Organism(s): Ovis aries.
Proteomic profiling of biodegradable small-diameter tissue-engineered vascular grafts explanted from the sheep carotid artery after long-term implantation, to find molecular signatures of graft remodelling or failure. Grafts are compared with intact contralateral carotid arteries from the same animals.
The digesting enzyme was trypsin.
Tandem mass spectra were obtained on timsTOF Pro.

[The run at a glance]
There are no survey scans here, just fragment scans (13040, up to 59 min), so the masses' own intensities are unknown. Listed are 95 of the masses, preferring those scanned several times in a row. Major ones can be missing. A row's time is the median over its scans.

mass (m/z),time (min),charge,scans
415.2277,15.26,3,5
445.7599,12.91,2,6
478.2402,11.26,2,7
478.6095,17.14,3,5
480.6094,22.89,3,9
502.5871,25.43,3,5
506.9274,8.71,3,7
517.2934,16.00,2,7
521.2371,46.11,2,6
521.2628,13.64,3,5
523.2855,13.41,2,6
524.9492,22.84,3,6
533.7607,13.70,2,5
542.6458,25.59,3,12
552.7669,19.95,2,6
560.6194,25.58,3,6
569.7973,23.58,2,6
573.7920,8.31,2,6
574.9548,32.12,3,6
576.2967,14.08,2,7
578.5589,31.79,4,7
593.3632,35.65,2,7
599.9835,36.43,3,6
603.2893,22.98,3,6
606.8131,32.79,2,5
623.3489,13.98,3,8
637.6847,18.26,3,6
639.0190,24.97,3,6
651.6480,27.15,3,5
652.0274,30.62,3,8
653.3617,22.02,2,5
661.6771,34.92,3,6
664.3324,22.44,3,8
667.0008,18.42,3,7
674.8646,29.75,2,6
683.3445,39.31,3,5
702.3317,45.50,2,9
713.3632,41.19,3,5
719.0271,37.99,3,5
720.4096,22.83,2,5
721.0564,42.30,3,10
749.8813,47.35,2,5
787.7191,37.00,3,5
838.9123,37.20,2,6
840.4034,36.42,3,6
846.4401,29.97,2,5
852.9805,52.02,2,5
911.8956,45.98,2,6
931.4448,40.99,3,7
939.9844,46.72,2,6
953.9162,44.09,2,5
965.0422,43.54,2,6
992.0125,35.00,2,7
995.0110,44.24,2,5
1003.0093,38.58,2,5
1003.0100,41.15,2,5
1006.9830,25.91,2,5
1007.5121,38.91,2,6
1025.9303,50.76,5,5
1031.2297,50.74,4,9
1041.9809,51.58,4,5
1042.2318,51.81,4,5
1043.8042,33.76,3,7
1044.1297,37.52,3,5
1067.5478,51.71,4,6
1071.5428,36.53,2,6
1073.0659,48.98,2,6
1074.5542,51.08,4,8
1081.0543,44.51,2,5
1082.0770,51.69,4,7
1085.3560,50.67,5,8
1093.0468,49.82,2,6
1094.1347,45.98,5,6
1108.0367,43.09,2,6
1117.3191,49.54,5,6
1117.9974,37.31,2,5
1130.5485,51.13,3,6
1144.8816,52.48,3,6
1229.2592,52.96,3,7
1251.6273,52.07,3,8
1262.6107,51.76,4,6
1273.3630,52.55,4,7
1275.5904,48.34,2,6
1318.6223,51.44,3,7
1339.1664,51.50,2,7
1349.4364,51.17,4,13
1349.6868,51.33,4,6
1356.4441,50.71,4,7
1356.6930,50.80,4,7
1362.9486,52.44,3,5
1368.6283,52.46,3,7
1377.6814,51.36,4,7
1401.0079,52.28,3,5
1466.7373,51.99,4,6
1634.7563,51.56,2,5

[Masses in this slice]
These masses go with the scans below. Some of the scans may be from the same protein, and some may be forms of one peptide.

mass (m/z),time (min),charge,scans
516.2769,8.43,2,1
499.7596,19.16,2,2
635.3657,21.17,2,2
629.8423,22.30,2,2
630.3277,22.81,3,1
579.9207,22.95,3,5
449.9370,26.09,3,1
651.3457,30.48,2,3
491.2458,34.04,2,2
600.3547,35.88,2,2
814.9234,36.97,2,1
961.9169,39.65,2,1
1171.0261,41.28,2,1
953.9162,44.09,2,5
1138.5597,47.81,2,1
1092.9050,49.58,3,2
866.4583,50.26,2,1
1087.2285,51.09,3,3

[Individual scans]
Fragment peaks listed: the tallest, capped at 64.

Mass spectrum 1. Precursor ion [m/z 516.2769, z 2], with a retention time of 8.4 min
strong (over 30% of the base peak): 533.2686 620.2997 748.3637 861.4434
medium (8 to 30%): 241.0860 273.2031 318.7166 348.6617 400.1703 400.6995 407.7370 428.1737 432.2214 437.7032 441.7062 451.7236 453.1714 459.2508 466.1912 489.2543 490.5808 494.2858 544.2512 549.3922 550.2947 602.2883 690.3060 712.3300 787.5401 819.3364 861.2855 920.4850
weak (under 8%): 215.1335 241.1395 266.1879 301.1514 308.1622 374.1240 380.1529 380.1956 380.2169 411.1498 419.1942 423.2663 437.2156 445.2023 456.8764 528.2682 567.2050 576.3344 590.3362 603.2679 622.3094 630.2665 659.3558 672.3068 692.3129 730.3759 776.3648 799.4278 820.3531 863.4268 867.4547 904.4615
Peptide call: AVLQSTEQR
ID confidence: high
Protein: Uncharacterized protein (LRRFIP1, A0AC11APP3)
Fragment assignments: b3-H2O = 266.1879 | y3 = 432.2214 | y4 = 533.2686 | y5-H2O = 602.2883 | y5-NH3 = 603.2679 | y5 = 620.2997 | y6 = 748.3637 | y7 = 861.4434

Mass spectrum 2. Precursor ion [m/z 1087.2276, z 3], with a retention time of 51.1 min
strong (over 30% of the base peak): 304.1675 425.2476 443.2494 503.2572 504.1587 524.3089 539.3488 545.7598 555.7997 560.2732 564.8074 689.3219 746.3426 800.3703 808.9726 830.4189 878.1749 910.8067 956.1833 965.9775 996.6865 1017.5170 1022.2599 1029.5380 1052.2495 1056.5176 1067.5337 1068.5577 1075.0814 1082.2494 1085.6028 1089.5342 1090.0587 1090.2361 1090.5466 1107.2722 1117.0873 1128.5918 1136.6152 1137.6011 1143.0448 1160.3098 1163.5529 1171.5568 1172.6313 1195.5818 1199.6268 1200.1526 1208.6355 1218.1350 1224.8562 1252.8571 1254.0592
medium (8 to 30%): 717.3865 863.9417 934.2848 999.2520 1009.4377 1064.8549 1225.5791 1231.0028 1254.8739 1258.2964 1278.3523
Peptide call: [-17.0265]-QGLYDRLPPLPVTPGMEGAGVVIAVGEGVNDR
ID confidence: fairly high
Protein: Synaptic vesicle membrane protein VAT-1 homolog (JEQ12_002706, A0A6P7EIR5)
Fragment assignments: y4 = 503.2572 | y11-H2O²⁺ = 555.7997 | y5 = 560.2732 | y11²⁺ = 564.8074 | y6 = 689.3219 | b13²⁺ = 717.3865 | y7 = 746.3426 | y10 = 1029.5380 | y11 = 1128.5918 | b10 = 1136.6152 | b23²⁺ = 1172.6313 | b24-NH3²⁺ = 1199.6268

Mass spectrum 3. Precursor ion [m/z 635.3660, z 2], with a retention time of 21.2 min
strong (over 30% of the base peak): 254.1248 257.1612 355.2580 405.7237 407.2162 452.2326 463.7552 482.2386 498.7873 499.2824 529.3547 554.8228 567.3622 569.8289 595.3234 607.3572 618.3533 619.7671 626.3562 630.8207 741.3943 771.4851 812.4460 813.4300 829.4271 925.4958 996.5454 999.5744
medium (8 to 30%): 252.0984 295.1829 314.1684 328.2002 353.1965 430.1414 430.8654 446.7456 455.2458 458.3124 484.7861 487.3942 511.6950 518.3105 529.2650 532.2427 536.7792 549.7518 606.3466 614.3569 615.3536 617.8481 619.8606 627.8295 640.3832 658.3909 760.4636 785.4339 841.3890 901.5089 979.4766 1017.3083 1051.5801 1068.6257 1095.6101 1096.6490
Peptide call: GGRVEIEAIAVR
ID confidence: high
Protein: Reactive intermediate imine deaminase A homolog (LOC114111781, A0AC11BZU2)
Fragment assignments: b3-NH3 = 254.1248 | y2-NH3 = 257.1612 | y3-NH3 = 328.2002 | b4-NH3 = 353.1965 | y4 = 458.3124 | b5-NH3 = 482.2386 | y5 = 529.3547 | y10-NH3²⁺ = 569.8289 | b6-NH3 = 595.3234 | precursor-H2O²⁺ = 626.3562 | y6-H2O = 640.3832 | y6 = 658.3909 | b7 = 741.3943 | y7 = 771.4851 | b9 = 925.4958 | b10 = 996.5454 | y9 = 999.5744 | b11 = 1095.6101

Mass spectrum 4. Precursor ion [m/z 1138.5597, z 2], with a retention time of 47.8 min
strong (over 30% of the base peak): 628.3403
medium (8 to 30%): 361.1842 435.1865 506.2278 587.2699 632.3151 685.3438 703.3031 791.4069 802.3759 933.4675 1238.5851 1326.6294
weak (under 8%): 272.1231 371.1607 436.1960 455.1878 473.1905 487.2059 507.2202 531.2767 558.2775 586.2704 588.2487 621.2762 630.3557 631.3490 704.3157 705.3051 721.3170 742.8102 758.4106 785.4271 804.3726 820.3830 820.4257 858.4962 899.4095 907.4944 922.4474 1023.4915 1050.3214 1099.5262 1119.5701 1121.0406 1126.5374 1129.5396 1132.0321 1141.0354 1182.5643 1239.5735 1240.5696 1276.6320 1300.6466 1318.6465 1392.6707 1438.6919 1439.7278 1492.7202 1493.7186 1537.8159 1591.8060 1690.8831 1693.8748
Peptide call: IEEDVVVTDTGMELLTC[+57.0215]VPR
ID confidence: fairly high
Protein: Peptidase D (PEPD, A0AC11ERD9)
Fragment assignments: b4 = 487.2059 | y4 = 531.2767 | a5 = 558.2775 | b5 = 586.2704 | y5 = 632.3151 | b6 = 685.3438 | y7 = 858.4962 | precursor-H2O²⁺ = 1129.5396 | y11 = 1276.6320 | y13 = 1492.7202 | y13 isotope = 1493.7186 | y14 = 1591.8060 | y15 = 1690.8831

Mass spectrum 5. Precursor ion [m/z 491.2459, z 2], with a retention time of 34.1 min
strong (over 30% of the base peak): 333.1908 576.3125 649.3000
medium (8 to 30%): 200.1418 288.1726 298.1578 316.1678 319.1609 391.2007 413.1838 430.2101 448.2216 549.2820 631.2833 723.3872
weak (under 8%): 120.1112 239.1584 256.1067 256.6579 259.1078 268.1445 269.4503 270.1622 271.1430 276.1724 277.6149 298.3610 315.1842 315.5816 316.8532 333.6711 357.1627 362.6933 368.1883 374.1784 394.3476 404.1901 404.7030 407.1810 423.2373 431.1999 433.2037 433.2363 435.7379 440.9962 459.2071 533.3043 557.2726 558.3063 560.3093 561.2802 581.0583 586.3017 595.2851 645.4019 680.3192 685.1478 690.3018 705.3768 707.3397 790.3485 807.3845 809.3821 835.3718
Peptide call: [-17.0265]-QFFKDWK
ID confidence: high
Protein: Capping actin protein, gelsolin like (CAPG, A0AC11ECV7)
Fragment assignments: b2 = 259.1078 | int FK = 276.1724 | y2-H2O = 315.1842 | y2-NH3 = 316.1678 | y2 = 333.1908 | int FKD = 391.2007 | int FFK = 423.2373 | y3-H2O = 430.2101 | y3-NH3 = 431.1999 | y3 = 448.2216 | y4-H2O = 558.3063 | y4 = 576.3125 | b5-H2O = 631.2833 | b5 = 649.3000 | y5-H2O = 705.3768 | y5 = 723.3872 | a6 = 807.3845 | b6 = 835.3718

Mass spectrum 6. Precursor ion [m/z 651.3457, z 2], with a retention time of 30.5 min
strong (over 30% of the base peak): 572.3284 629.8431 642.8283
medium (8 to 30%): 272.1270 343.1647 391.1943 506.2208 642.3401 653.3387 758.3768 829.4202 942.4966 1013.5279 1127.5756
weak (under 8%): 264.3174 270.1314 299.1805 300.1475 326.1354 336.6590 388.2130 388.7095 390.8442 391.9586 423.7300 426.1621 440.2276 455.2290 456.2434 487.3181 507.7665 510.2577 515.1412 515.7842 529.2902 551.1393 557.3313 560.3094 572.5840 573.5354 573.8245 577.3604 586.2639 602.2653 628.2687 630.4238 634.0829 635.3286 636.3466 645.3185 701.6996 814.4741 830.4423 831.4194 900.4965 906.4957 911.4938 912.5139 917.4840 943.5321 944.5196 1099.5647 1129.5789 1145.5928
Peptide call: [+43.0058]-DLALAIRDSER
ID confidence: medium
Protein: Capping actin protein, gelsolin like (CAPG, A0AC11ECV7), if the peptide is right
Fragment assignments: b2 = 272.1270 | b3 = 343.1647 | y6²⁺ = 388.2130 | y3 = 391.1943 | y7²⁺ = 423.7300 | b4 = 456.2434 | y4 = 506.2208 | y9²⁺ = 515.7842 | y10²⁺ = 572.3284 | precursor-H2O²⁺ = 642.3401 | precursor-NH3²⁺ = 642.8283 | y6-NH3 = 758.3768 | y7-NH3 = 829.4202 | b8 = 911.4938 | y8-NH3 = 942.4966 | y9-NH3 = 1013.5279 | b10 = 1127.5756

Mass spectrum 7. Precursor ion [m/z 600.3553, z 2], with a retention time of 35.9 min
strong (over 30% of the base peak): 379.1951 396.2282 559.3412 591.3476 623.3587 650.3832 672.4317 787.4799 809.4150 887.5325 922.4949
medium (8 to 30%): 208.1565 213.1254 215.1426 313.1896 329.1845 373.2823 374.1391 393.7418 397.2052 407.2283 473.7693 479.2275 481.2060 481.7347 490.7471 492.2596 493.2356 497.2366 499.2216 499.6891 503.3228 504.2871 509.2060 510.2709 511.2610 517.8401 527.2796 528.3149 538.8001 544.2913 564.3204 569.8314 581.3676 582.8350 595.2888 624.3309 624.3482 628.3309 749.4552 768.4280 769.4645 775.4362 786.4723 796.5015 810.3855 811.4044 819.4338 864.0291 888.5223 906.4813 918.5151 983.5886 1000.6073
Peptide call: QALTNIGEILK
ID confidence: high
Protein: Reactive intermediate imine deaminase A homolog (LOC114111781, A0AC11BZU2)
Fragment assignments: b3 = 313.1896 | int LTN = 329.1845 | y3 = 373.2823 | y7²⁺ = 393.7418 | b4-H2O = 396.2282 | b4-NH3 = 397.2052 | b5-H2O = 510.2709 | b5-NH3 = 511.2610 | y5 = 559.3412 | precursor-H2O²⁺ = 591.3476 | b6-H2O = 623.3587 | b6-NH3 = 624.3309 | y6 = 672.4317 | y7 = 786.4723 | b8-H2O = 809.4150 | y8 = 887.5325 | b9-H2O = 922.4949 | y9-NH3 = 983.5886 | y9 = 1000.6073

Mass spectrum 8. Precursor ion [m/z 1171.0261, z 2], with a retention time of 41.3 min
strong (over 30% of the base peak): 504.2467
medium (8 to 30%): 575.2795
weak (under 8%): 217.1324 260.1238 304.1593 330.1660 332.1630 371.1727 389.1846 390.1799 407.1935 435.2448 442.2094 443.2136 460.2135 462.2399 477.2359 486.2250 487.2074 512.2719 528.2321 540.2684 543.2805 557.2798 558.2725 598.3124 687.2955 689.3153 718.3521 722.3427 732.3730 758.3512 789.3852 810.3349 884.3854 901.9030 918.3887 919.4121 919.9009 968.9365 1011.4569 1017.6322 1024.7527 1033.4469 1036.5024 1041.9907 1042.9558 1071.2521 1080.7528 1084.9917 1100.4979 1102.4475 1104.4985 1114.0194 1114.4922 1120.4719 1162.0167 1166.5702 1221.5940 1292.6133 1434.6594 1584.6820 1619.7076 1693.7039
Peptide call: TVEEVEAC[+57.0215]MAGQDKAFAPFSGP
ID confidence: high
Protein: Peptidase D (PEPD, A0AC11ERD9)
Fragment assignments: y3 = 260.1238 | b3 = 330.1660 | int PFS = 332.1630 | y4-H2O = 389.1846 | y4 = 407.1935 | y5-H2O = 486.2250 | int EEVE = 487.2074 | y5 = 504.2467 | b5-H2O = 540.2684 | y6-H2O = 557.2798 | b5 = 558.2725 | y6 = 575.2795 | y7 = 722.3427 | b7 = 758.3512 | b8 = 918.3887 | b17²⁺ = 919.4121 | y10 = 1036.5024 | b20²⁺ = 1084.9917 | b10-H2O = 1102.4475 | b21-H2O²⁺ = 1104.4985 | b10 = 1120.4719 | precursor-H2O²⁺ = 1162.0167 | y12 = 1221.5940 | y13 = 1292.6133 | b15 = 1619.7076

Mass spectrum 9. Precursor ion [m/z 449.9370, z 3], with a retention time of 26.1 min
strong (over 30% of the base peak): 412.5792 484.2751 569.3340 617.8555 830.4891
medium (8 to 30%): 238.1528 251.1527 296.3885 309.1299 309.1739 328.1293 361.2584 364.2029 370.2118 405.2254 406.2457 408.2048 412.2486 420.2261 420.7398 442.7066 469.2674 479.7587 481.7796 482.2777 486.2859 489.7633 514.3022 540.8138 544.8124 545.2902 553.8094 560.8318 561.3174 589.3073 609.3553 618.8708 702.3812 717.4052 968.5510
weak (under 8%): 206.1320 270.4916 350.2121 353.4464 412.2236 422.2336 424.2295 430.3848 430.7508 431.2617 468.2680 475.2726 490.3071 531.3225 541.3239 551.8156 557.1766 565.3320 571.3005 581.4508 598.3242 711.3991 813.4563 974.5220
Peptide call: LPGLHIWRVEK
ID confidence: high
Protein: Capping actin protein, gelsolin like (CAPG, A0AC11ECV7)
Fragment assignments: int PGLH = 405.2254 | y7-H2O²⁺ = 475.2726 | y7²⁺ = 484.2751 | y4-NH3 = 514.3022 | y4 = 531.3225 | y8²⁺ = 540.8138 | y9²⁺ = 569.3340 | int WRVE = 571.3005 | y10²⁺ = 617.8555 | y5 = 717.4052 | y6-NH3 = 813.4563 | y6 = 830.4891

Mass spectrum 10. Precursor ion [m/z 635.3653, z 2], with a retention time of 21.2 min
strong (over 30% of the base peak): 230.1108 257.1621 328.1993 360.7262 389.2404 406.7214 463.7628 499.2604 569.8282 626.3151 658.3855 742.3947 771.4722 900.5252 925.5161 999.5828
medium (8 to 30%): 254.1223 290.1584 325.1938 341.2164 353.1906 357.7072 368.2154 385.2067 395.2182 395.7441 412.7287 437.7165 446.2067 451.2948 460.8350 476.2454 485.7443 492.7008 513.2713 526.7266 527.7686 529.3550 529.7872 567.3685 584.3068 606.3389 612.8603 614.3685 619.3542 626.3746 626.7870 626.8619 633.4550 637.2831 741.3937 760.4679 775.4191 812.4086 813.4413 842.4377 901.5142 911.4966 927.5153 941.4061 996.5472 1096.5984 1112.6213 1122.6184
The same precursor as scan 3 and at about the same time. The peaks in common include scan 3's b7, b9, b10, y5, y6, y7 and y9.
Peptide call: GGRVEIEAIAVR
ID confidence: high
Protein: Reactive intermediate imine deaminase A homolog (LOC114111781, A0AC11BZU2)
Fragment assignments: b3-NH3 = 254.1223 | y2-NH3 = 257.1621 | y3-NH3 = 328.1993 | b4-NH3 = 353.1906 | int EAIA = 385.2067 | b8²⁺ = 406.7214 | b5 = 499.2604 | y5 = 529.3550 | y10-NH3²⁺ = 569.8282 | precursor-NH3²⁺ = 626.8619 | y6 = 658.3855 | b7 = 741.3937 | y7 = 771.4722 | y8 = 900.5252 | b9 = 925.5161 | b10 = 996.5472 | y9 = 999.5828

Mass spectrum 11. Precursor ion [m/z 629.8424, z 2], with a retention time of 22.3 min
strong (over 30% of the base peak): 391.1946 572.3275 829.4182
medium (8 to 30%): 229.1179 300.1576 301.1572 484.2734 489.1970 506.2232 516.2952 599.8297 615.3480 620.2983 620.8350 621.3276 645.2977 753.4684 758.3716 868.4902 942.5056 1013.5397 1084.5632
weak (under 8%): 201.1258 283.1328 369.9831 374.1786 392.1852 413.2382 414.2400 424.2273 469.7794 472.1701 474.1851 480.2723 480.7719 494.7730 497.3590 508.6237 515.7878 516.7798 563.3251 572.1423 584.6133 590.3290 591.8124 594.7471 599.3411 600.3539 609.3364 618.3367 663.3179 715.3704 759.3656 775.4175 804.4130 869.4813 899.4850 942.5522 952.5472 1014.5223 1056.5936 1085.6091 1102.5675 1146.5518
Peptide call: DLALAIRDSER
ID confidence: high
Protein: Capping actin protein, gelsolin like (CAPG, A0AC11ECV7)
Fragment assignments: a2 = 201.1258 | b2 = 229.1179 | b3 = 300.1576 | y3 = 391.1946 | b4 = 413.2382 | y8²⁺ = 480.2723 | b5 = 484.2734 | y4-NH3 = 489.1970 | y4 = 506.2232 | y9²⁺ = 515.7878 | y10-H2O²⁺ = 563.3251 | y10²⁺ = 572.3275 | precursor-H2O²⁺ = 620.8350 | precursor-NH3²⁺ = 621.3276 | y5-NH3 = 645.2977 | b7 = 753.4684 | y6-NH3 = 758.3716 | y6 = 775.4175 | y7-NH3 = 829.4182 | b8 = 868.4902 | y8-NH3 = 942.5056 | y9-NH3 = 1013.5397 | b10 = 1084.5632

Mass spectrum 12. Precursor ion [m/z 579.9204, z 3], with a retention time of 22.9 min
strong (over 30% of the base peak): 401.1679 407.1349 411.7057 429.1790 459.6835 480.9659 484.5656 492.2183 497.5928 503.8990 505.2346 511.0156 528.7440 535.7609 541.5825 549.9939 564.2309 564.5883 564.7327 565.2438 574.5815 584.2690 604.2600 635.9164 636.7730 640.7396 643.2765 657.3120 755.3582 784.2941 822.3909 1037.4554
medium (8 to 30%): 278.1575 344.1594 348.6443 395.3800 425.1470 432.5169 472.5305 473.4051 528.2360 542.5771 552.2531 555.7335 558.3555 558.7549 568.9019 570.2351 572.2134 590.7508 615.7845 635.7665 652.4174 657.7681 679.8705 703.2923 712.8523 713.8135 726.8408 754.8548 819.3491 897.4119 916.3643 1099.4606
Peptide call: N[+0.9840]DGHYRGDPNWFMK
ID confidence: low
Protein: Transgelin (JEQ12_005955, A0A6P3EA80), if the peptide is right
Fragment assignments: y2 = 278.1575 | b7²⁺ = 401.1679 | b4-H2O = 407.1349 | y6²⁺ = 411.7057 | b4 = 425.1470 | y13³⁺ = 541.5825 | b10²⁺ = 564.2309 | b10²⁺ isotope = 564.7327 | y10²⁺ = 657.3120 | b7-NH3 = 784.2941 | y6 = 822.3909 | b8 = 916.3643

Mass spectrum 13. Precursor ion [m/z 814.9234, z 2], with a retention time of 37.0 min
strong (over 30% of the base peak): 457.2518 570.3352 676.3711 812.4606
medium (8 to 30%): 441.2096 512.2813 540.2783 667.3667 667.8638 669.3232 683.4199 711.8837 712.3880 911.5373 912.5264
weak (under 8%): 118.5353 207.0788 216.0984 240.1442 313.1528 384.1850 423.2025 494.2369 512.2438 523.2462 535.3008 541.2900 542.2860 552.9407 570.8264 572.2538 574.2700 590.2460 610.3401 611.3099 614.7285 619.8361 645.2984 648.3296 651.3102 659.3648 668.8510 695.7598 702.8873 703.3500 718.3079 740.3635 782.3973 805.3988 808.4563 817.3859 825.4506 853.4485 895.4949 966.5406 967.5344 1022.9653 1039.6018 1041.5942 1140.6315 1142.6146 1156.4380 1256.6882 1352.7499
Peptide call: [+43.0058]-YAPNTQVEILPQGR
ID confidence: fairly high
Protein: Capping actin protein, gelsolin like (CAPG, A0AC11ECV7)
Fragment assignments: b1 = 207.0788 | int NT = 216.0984 | int PNT = 313.1528 | int APNT = 384.1850 | int PNTQ = 441.2096 | y4 = 457.2518 | int PNTQV = 540.2783 | y5 = 570.3352 | y10²⁺ = 570.8264 | b5-H2O = 572.2538 | b5 = 590.2460 | y12-H2O²⁺ = 667.3667 | y12-NH3²⁺ = 667.8638 | int PNTQVE = 669.3232 | y12²⁺ = 676.3711 | y6 = 683.4199 | y13-H2O²⁺ = 702.8873 | y13²⁺ = 711.8837 | y13²⁺ isotope = 712.3880 | b6 = 718.3079 | y7 = 812.4606 | b7 = 817.3859 | y8 = 911.5373 | y9 = 1039.6018 | y10 = 1140.6315

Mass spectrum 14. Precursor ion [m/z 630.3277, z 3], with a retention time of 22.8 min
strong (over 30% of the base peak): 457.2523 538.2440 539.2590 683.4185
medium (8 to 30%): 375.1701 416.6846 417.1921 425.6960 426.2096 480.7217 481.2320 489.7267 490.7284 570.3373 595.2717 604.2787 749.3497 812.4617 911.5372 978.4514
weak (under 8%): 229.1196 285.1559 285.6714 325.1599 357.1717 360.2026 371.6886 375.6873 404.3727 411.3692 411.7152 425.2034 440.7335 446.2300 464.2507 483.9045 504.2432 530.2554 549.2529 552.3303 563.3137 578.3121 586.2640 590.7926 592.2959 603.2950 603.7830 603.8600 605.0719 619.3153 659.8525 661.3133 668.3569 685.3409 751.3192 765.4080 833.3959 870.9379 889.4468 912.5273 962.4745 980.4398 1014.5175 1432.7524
Relative to scan 13, this peptide measures about 260.13 Da heavier. Recurring here: scan 13's y4, y5, y6, y7 and y8. Shifted by that mass: that scan's b6 to 978.4514 (b8 here).
Peptide call: M[+15.9949]RYAPNTQVEILPQGR
ID confidence: high
Protein: Capping actin protein, gelsolin like (CAPG, A0AC11ECV7)
Fragment assignments: int VE = 229.1196 | y5²⁺ = 285.6714 | y3 = 360.2026 | b6²⁺ = 375.1701 | b7-H2O²⁺ = 416.6846 | b7-NH3²⁺ = 417.1921 | b7²⁺ = 425.6960 | y4 = 457.2523 | b8-H2O²⁺ = 480.7217 | b8²⁺ = 489.7267 | b9-H2O²⁺ = 530.2554 | b4 = 538.2440 | b9²⁺ = 539.2590 | y5 = 570.3373 | b10-NH3²⁺ = 595.2717 | b10²⁺ = 603.7830 | y6 = 683.4185 | b6-CH4SO = 685.3409 | b6 = 749.3497 | y7 = 812.4617 | y8 = 911.5372 | b8 = 978.4514 | b12 = 1432.7524

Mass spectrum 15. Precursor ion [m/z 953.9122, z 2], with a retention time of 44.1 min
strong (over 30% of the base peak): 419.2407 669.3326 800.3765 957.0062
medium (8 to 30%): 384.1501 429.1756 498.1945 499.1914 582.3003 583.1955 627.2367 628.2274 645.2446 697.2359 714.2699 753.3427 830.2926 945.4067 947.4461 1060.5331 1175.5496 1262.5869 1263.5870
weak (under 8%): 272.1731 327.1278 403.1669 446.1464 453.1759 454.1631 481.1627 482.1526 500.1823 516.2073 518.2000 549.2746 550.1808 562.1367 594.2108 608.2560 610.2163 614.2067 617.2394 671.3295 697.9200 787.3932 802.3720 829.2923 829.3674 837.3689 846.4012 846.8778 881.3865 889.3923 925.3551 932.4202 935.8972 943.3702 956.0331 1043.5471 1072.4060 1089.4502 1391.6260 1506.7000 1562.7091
Peptide call: ESQGNESDLFMSYFPR
ID confidence: high
Protein: Capping actin protein, gelsolin like (CAPG, A0AC11ECV7)
Fragment assignments: y2 = 272.1731 | b3-H2O = 327.1278 | b4-H2O = 384.1501 | y3 = 419.2407 | int QGNE = 429.1756 | b5-H2O = 498.1945 | b5 = 516.2073 | y4 = 582.3003 | b6-H2O = 627.2367 | b6-NH3 = 628.2274 | b6 = 645.2446 | y5 = 669.3326 | b7-H2O = 714.2699 | y12²⁺ = 753.3427 | y6 = 800.3765 | b8-H2O = 829.2923 | b8-NH3 = 830.2926 | y14-NH3²⁺ = 837.3689 | y15²⁺ = 889.3923 | b9-NH3 = 943.3702 | precursor-NH3²⁺ = 945.4067 | y7 = 947.4461 | y8 = 1060.5331 | b10-H2O = 1089.4502 | y9 = 1175.5496 | y10 = 1262.5869 | y10 isotope = 1263.5870 | y11 = 1391.6260 | y13 = 1562.7091

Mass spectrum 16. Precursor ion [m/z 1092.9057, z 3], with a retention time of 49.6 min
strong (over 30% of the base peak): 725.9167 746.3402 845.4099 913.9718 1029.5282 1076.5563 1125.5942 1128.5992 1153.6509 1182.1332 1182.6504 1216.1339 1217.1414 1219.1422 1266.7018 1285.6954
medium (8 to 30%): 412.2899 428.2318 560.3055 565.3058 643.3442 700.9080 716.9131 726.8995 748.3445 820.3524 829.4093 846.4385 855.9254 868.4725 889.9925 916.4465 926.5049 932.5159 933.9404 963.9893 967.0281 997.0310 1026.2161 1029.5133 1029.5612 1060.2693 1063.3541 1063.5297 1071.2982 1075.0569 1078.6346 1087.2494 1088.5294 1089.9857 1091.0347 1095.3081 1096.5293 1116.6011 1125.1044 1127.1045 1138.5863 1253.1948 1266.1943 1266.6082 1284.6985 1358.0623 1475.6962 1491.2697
Compared with scan 2, this peptide measures about 17.03 Da heavier. Recurring here: scan 2's y7, y10 and y11. Moved by the same mass, divided by the ion's charge: that scan's b10 to 1153.6509, b13²⁺ to 725.9167.
Peptide call: QGLYDRLPPLPVTPGMEGAGVVIAVGEGVNDR
ID confidence: fairly high
Protein: Synaptic vesicle membrane protein VAT-1 homolog (JEQ12_002706, A0A6P7EIR5)
Fragment assignments: b13-H2O²⁺ = 716.9131 | b13²⁺ = 725.9167 | y7 = 746.3402 | b7-NH3 = 829.4093 | y8 = 845.4099 | b7 = 846.4385 | b16²⁺ = 868.4725 | y19²⁺ = 913.9718 | y9 = 916.4465 | b19²⁺ = 997.0310 | y10 = 1029.5282 | b21²⁺ = 1075.0569 | precursor-NH3³⁺ = 1087.2494 | y11 = 1128.5992 | b10 = 1153.6509 | y25²⁺ = 1216.1339 | b25²⁺ = 1266.1943 | y13-H2O = 1266.7018 | y13 = 1284.6985 | b26-H2O²⁺ = 1285.6954

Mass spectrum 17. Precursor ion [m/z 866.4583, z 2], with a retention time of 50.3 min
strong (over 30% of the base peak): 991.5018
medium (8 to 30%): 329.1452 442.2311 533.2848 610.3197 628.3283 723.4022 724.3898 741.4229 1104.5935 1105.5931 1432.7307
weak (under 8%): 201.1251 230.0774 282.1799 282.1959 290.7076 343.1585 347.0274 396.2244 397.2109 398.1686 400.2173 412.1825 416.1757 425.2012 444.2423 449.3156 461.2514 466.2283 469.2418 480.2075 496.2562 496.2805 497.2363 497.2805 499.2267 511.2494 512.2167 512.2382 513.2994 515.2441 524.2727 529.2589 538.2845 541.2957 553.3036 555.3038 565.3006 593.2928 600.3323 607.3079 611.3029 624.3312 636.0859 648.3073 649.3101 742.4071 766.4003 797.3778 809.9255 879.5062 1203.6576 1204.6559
Peptide call: no reliable match

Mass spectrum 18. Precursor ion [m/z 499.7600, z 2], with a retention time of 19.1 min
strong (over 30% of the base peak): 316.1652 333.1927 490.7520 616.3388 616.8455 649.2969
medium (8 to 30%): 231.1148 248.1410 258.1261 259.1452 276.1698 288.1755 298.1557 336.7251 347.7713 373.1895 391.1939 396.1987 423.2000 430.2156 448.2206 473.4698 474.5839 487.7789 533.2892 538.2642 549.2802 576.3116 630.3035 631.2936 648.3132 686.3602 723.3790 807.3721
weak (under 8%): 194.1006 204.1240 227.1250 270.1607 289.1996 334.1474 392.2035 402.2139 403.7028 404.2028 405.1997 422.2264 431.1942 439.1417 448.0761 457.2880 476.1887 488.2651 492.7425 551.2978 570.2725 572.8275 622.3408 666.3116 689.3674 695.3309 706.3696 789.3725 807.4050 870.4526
Compared with scan 5, the neutral mass is about 17.03 Da heavier. Shared peaks include scan 5's y2, y3, y4 and y5.
Peptide call: QFFKDWK
ID confidence: high
Protein: Capping actin protein, gelsolin like (CAPG, A0AC11ECV7)
Fragment assignments: a2 = 248.1410 | b2-H2O = 258.1261 | int FK = 276.1698 | y2-NH3 = 316.1652 | y2 = 333.1927 | int FKD = 391.1939 | b3-H2O = 405.1997 | b3 = 423.2000 | y3-H2O = 430.2156 | y3-NH3 = 431.1942 | y3 = 448.2206 | precursor-H2O²⁺ = 490.7520 | b4-H2O = 533.2892 | int FFKD = 538.2642 | b4 = 551.2978 | y4 = 576.3116 | b5-H2O = 648.3132 | b5-NH3 = 649.2969 | b5 = 666.3116 | y5-NH3 = 706.3696 | y5 = 723.3790 | y6 = 870.4526

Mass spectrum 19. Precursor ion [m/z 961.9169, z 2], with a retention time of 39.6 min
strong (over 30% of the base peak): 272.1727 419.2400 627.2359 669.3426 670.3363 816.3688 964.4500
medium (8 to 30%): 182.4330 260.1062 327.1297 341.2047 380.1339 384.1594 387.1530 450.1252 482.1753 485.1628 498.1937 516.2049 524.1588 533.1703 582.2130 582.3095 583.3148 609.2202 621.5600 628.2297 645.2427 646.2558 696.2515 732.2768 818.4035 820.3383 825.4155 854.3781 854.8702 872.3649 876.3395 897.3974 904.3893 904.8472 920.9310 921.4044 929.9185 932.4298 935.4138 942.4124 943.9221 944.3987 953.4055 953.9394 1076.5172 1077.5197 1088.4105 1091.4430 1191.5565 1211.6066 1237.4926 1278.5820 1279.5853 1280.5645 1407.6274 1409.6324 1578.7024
Relative to scan 15, the neutral mass is about 16.01 Da heavier. Recurring here: scan 15's b5, b6, y2, y3, y4 and y5. Shifted by that mass: scan 15's y6 to 816.3688, y9 to 1191.5565, y10 to 1278.5820, y11 to 1407.6274, y13 to 1578.7024.
Peptide call: ESQGNESDLFM[+15.9949]SYFPR
ID confidence: high
Protein: Capping actin protein, gelsolin like (CAPG, A0AC11ECV7)
Fragment assignments: y2 = 272.1727 | b3-H2O = 327.1297 | y3 = 419.2400 | b5-H2O = 498.1937 | b5 = 516.2049 | y4 = 582.3095 | b6-H2O = 627.2359 | b6-NH3 = 628.2297 | b6 = 645.2427 | y5 = 669.3426 | b7 = 732.2768 | y6 = 816.3688 | y15²⁺ = 897.3974 | precursor-CH4SO²⁺ = 929.9185 | precursor-NH3²⁺ = 953.4055 | y8 = 1076.5172 | y9 = 1191.5565 | y10 = 1278.5820 | y10 isotope = 1279.5853 | y11 = 1407.6274 | y13 = 1578.7024

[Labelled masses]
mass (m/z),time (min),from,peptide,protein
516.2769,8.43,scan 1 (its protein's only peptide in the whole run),AVLQSTEQR,LRRFIP1 (rests on one peptide)
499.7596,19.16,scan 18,QFFKDWK,CAPG
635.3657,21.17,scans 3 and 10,GGRVEIEAIAVR,Reactive intermediate imine deaminase A homolog (A0AC11BZU2)
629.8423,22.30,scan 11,DLALAIRDSER,CAPG
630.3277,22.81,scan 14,M[+15.9949]RYAPNTQVEILPQGR,CAPG
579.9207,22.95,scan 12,N[+0.9840]DGHYRGDPNWFMK (only a guess),"Transgelin (A0A6P3EA80), if the peptide is right"
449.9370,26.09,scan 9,LPGLHIWRVEK,CAPG
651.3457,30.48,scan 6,[+43.0058]-DLALAIRDSER (uncertain),"CAPG, if the peptide is right"
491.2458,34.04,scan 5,[-17.0265]-QFFKDWK,CAPG
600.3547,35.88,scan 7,QALTNIGEILK,Reactive intermediate imine deaminase A homolog (A0AC11BZU2)
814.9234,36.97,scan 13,[+43.0058]-YAPNTQVEILPQGR,CAPG
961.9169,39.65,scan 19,ESQGNESDLFM[+15.9949]SYFPR,CAPG
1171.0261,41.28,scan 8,TVEEVEAC[+57.0215]MAGQDKAFAPFSGP,PEPD
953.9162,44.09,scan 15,ESQGNESDLFMSYFPR,CAPG
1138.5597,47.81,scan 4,IEEDVVVTDTGMELLTC[+57.0215]VPR,PEPD
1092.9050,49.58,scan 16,QGLYDRLPPLPVTPGMEGAGVVIAVGEGVNDR,Synaptic vesicle membrane protein VAT-1 homolog (A0A6P7EIR5)
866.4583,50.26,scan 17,unknown,-
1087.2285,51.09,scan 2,[-17.0265]-QGLYDRLPPLPVTPGMEGAGVVIAVGEGVNDR,Synaptic vesicle membrane protein VAT-1 homolog (A0A6P7EIR5)

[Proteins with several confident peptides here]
- Scans 3, 7 and 10: 2 peptides of Reactive intermediate imine deaminase A homolog (LOC114111781, A0AC11BZU2). These scans cover residues 57-67 and 118-129 of its 137 residues.
- Scans 4 and 8: 2 peptides of Peptidase D (PEPD, A0AC11ERD9). These scans cover residues 528-569 of its 570 residues.
- Scans 5, 9, 11, 13, 14, 15, 18 and 19: 6 peptides of Capping actin protein, gelsolin like (CAPG, A0AC11ECV7). These scans cover residues 63-73, 142-157, 238-248, 366-381 and 388-394 of its 394 residues. Scan 6 may belong here too.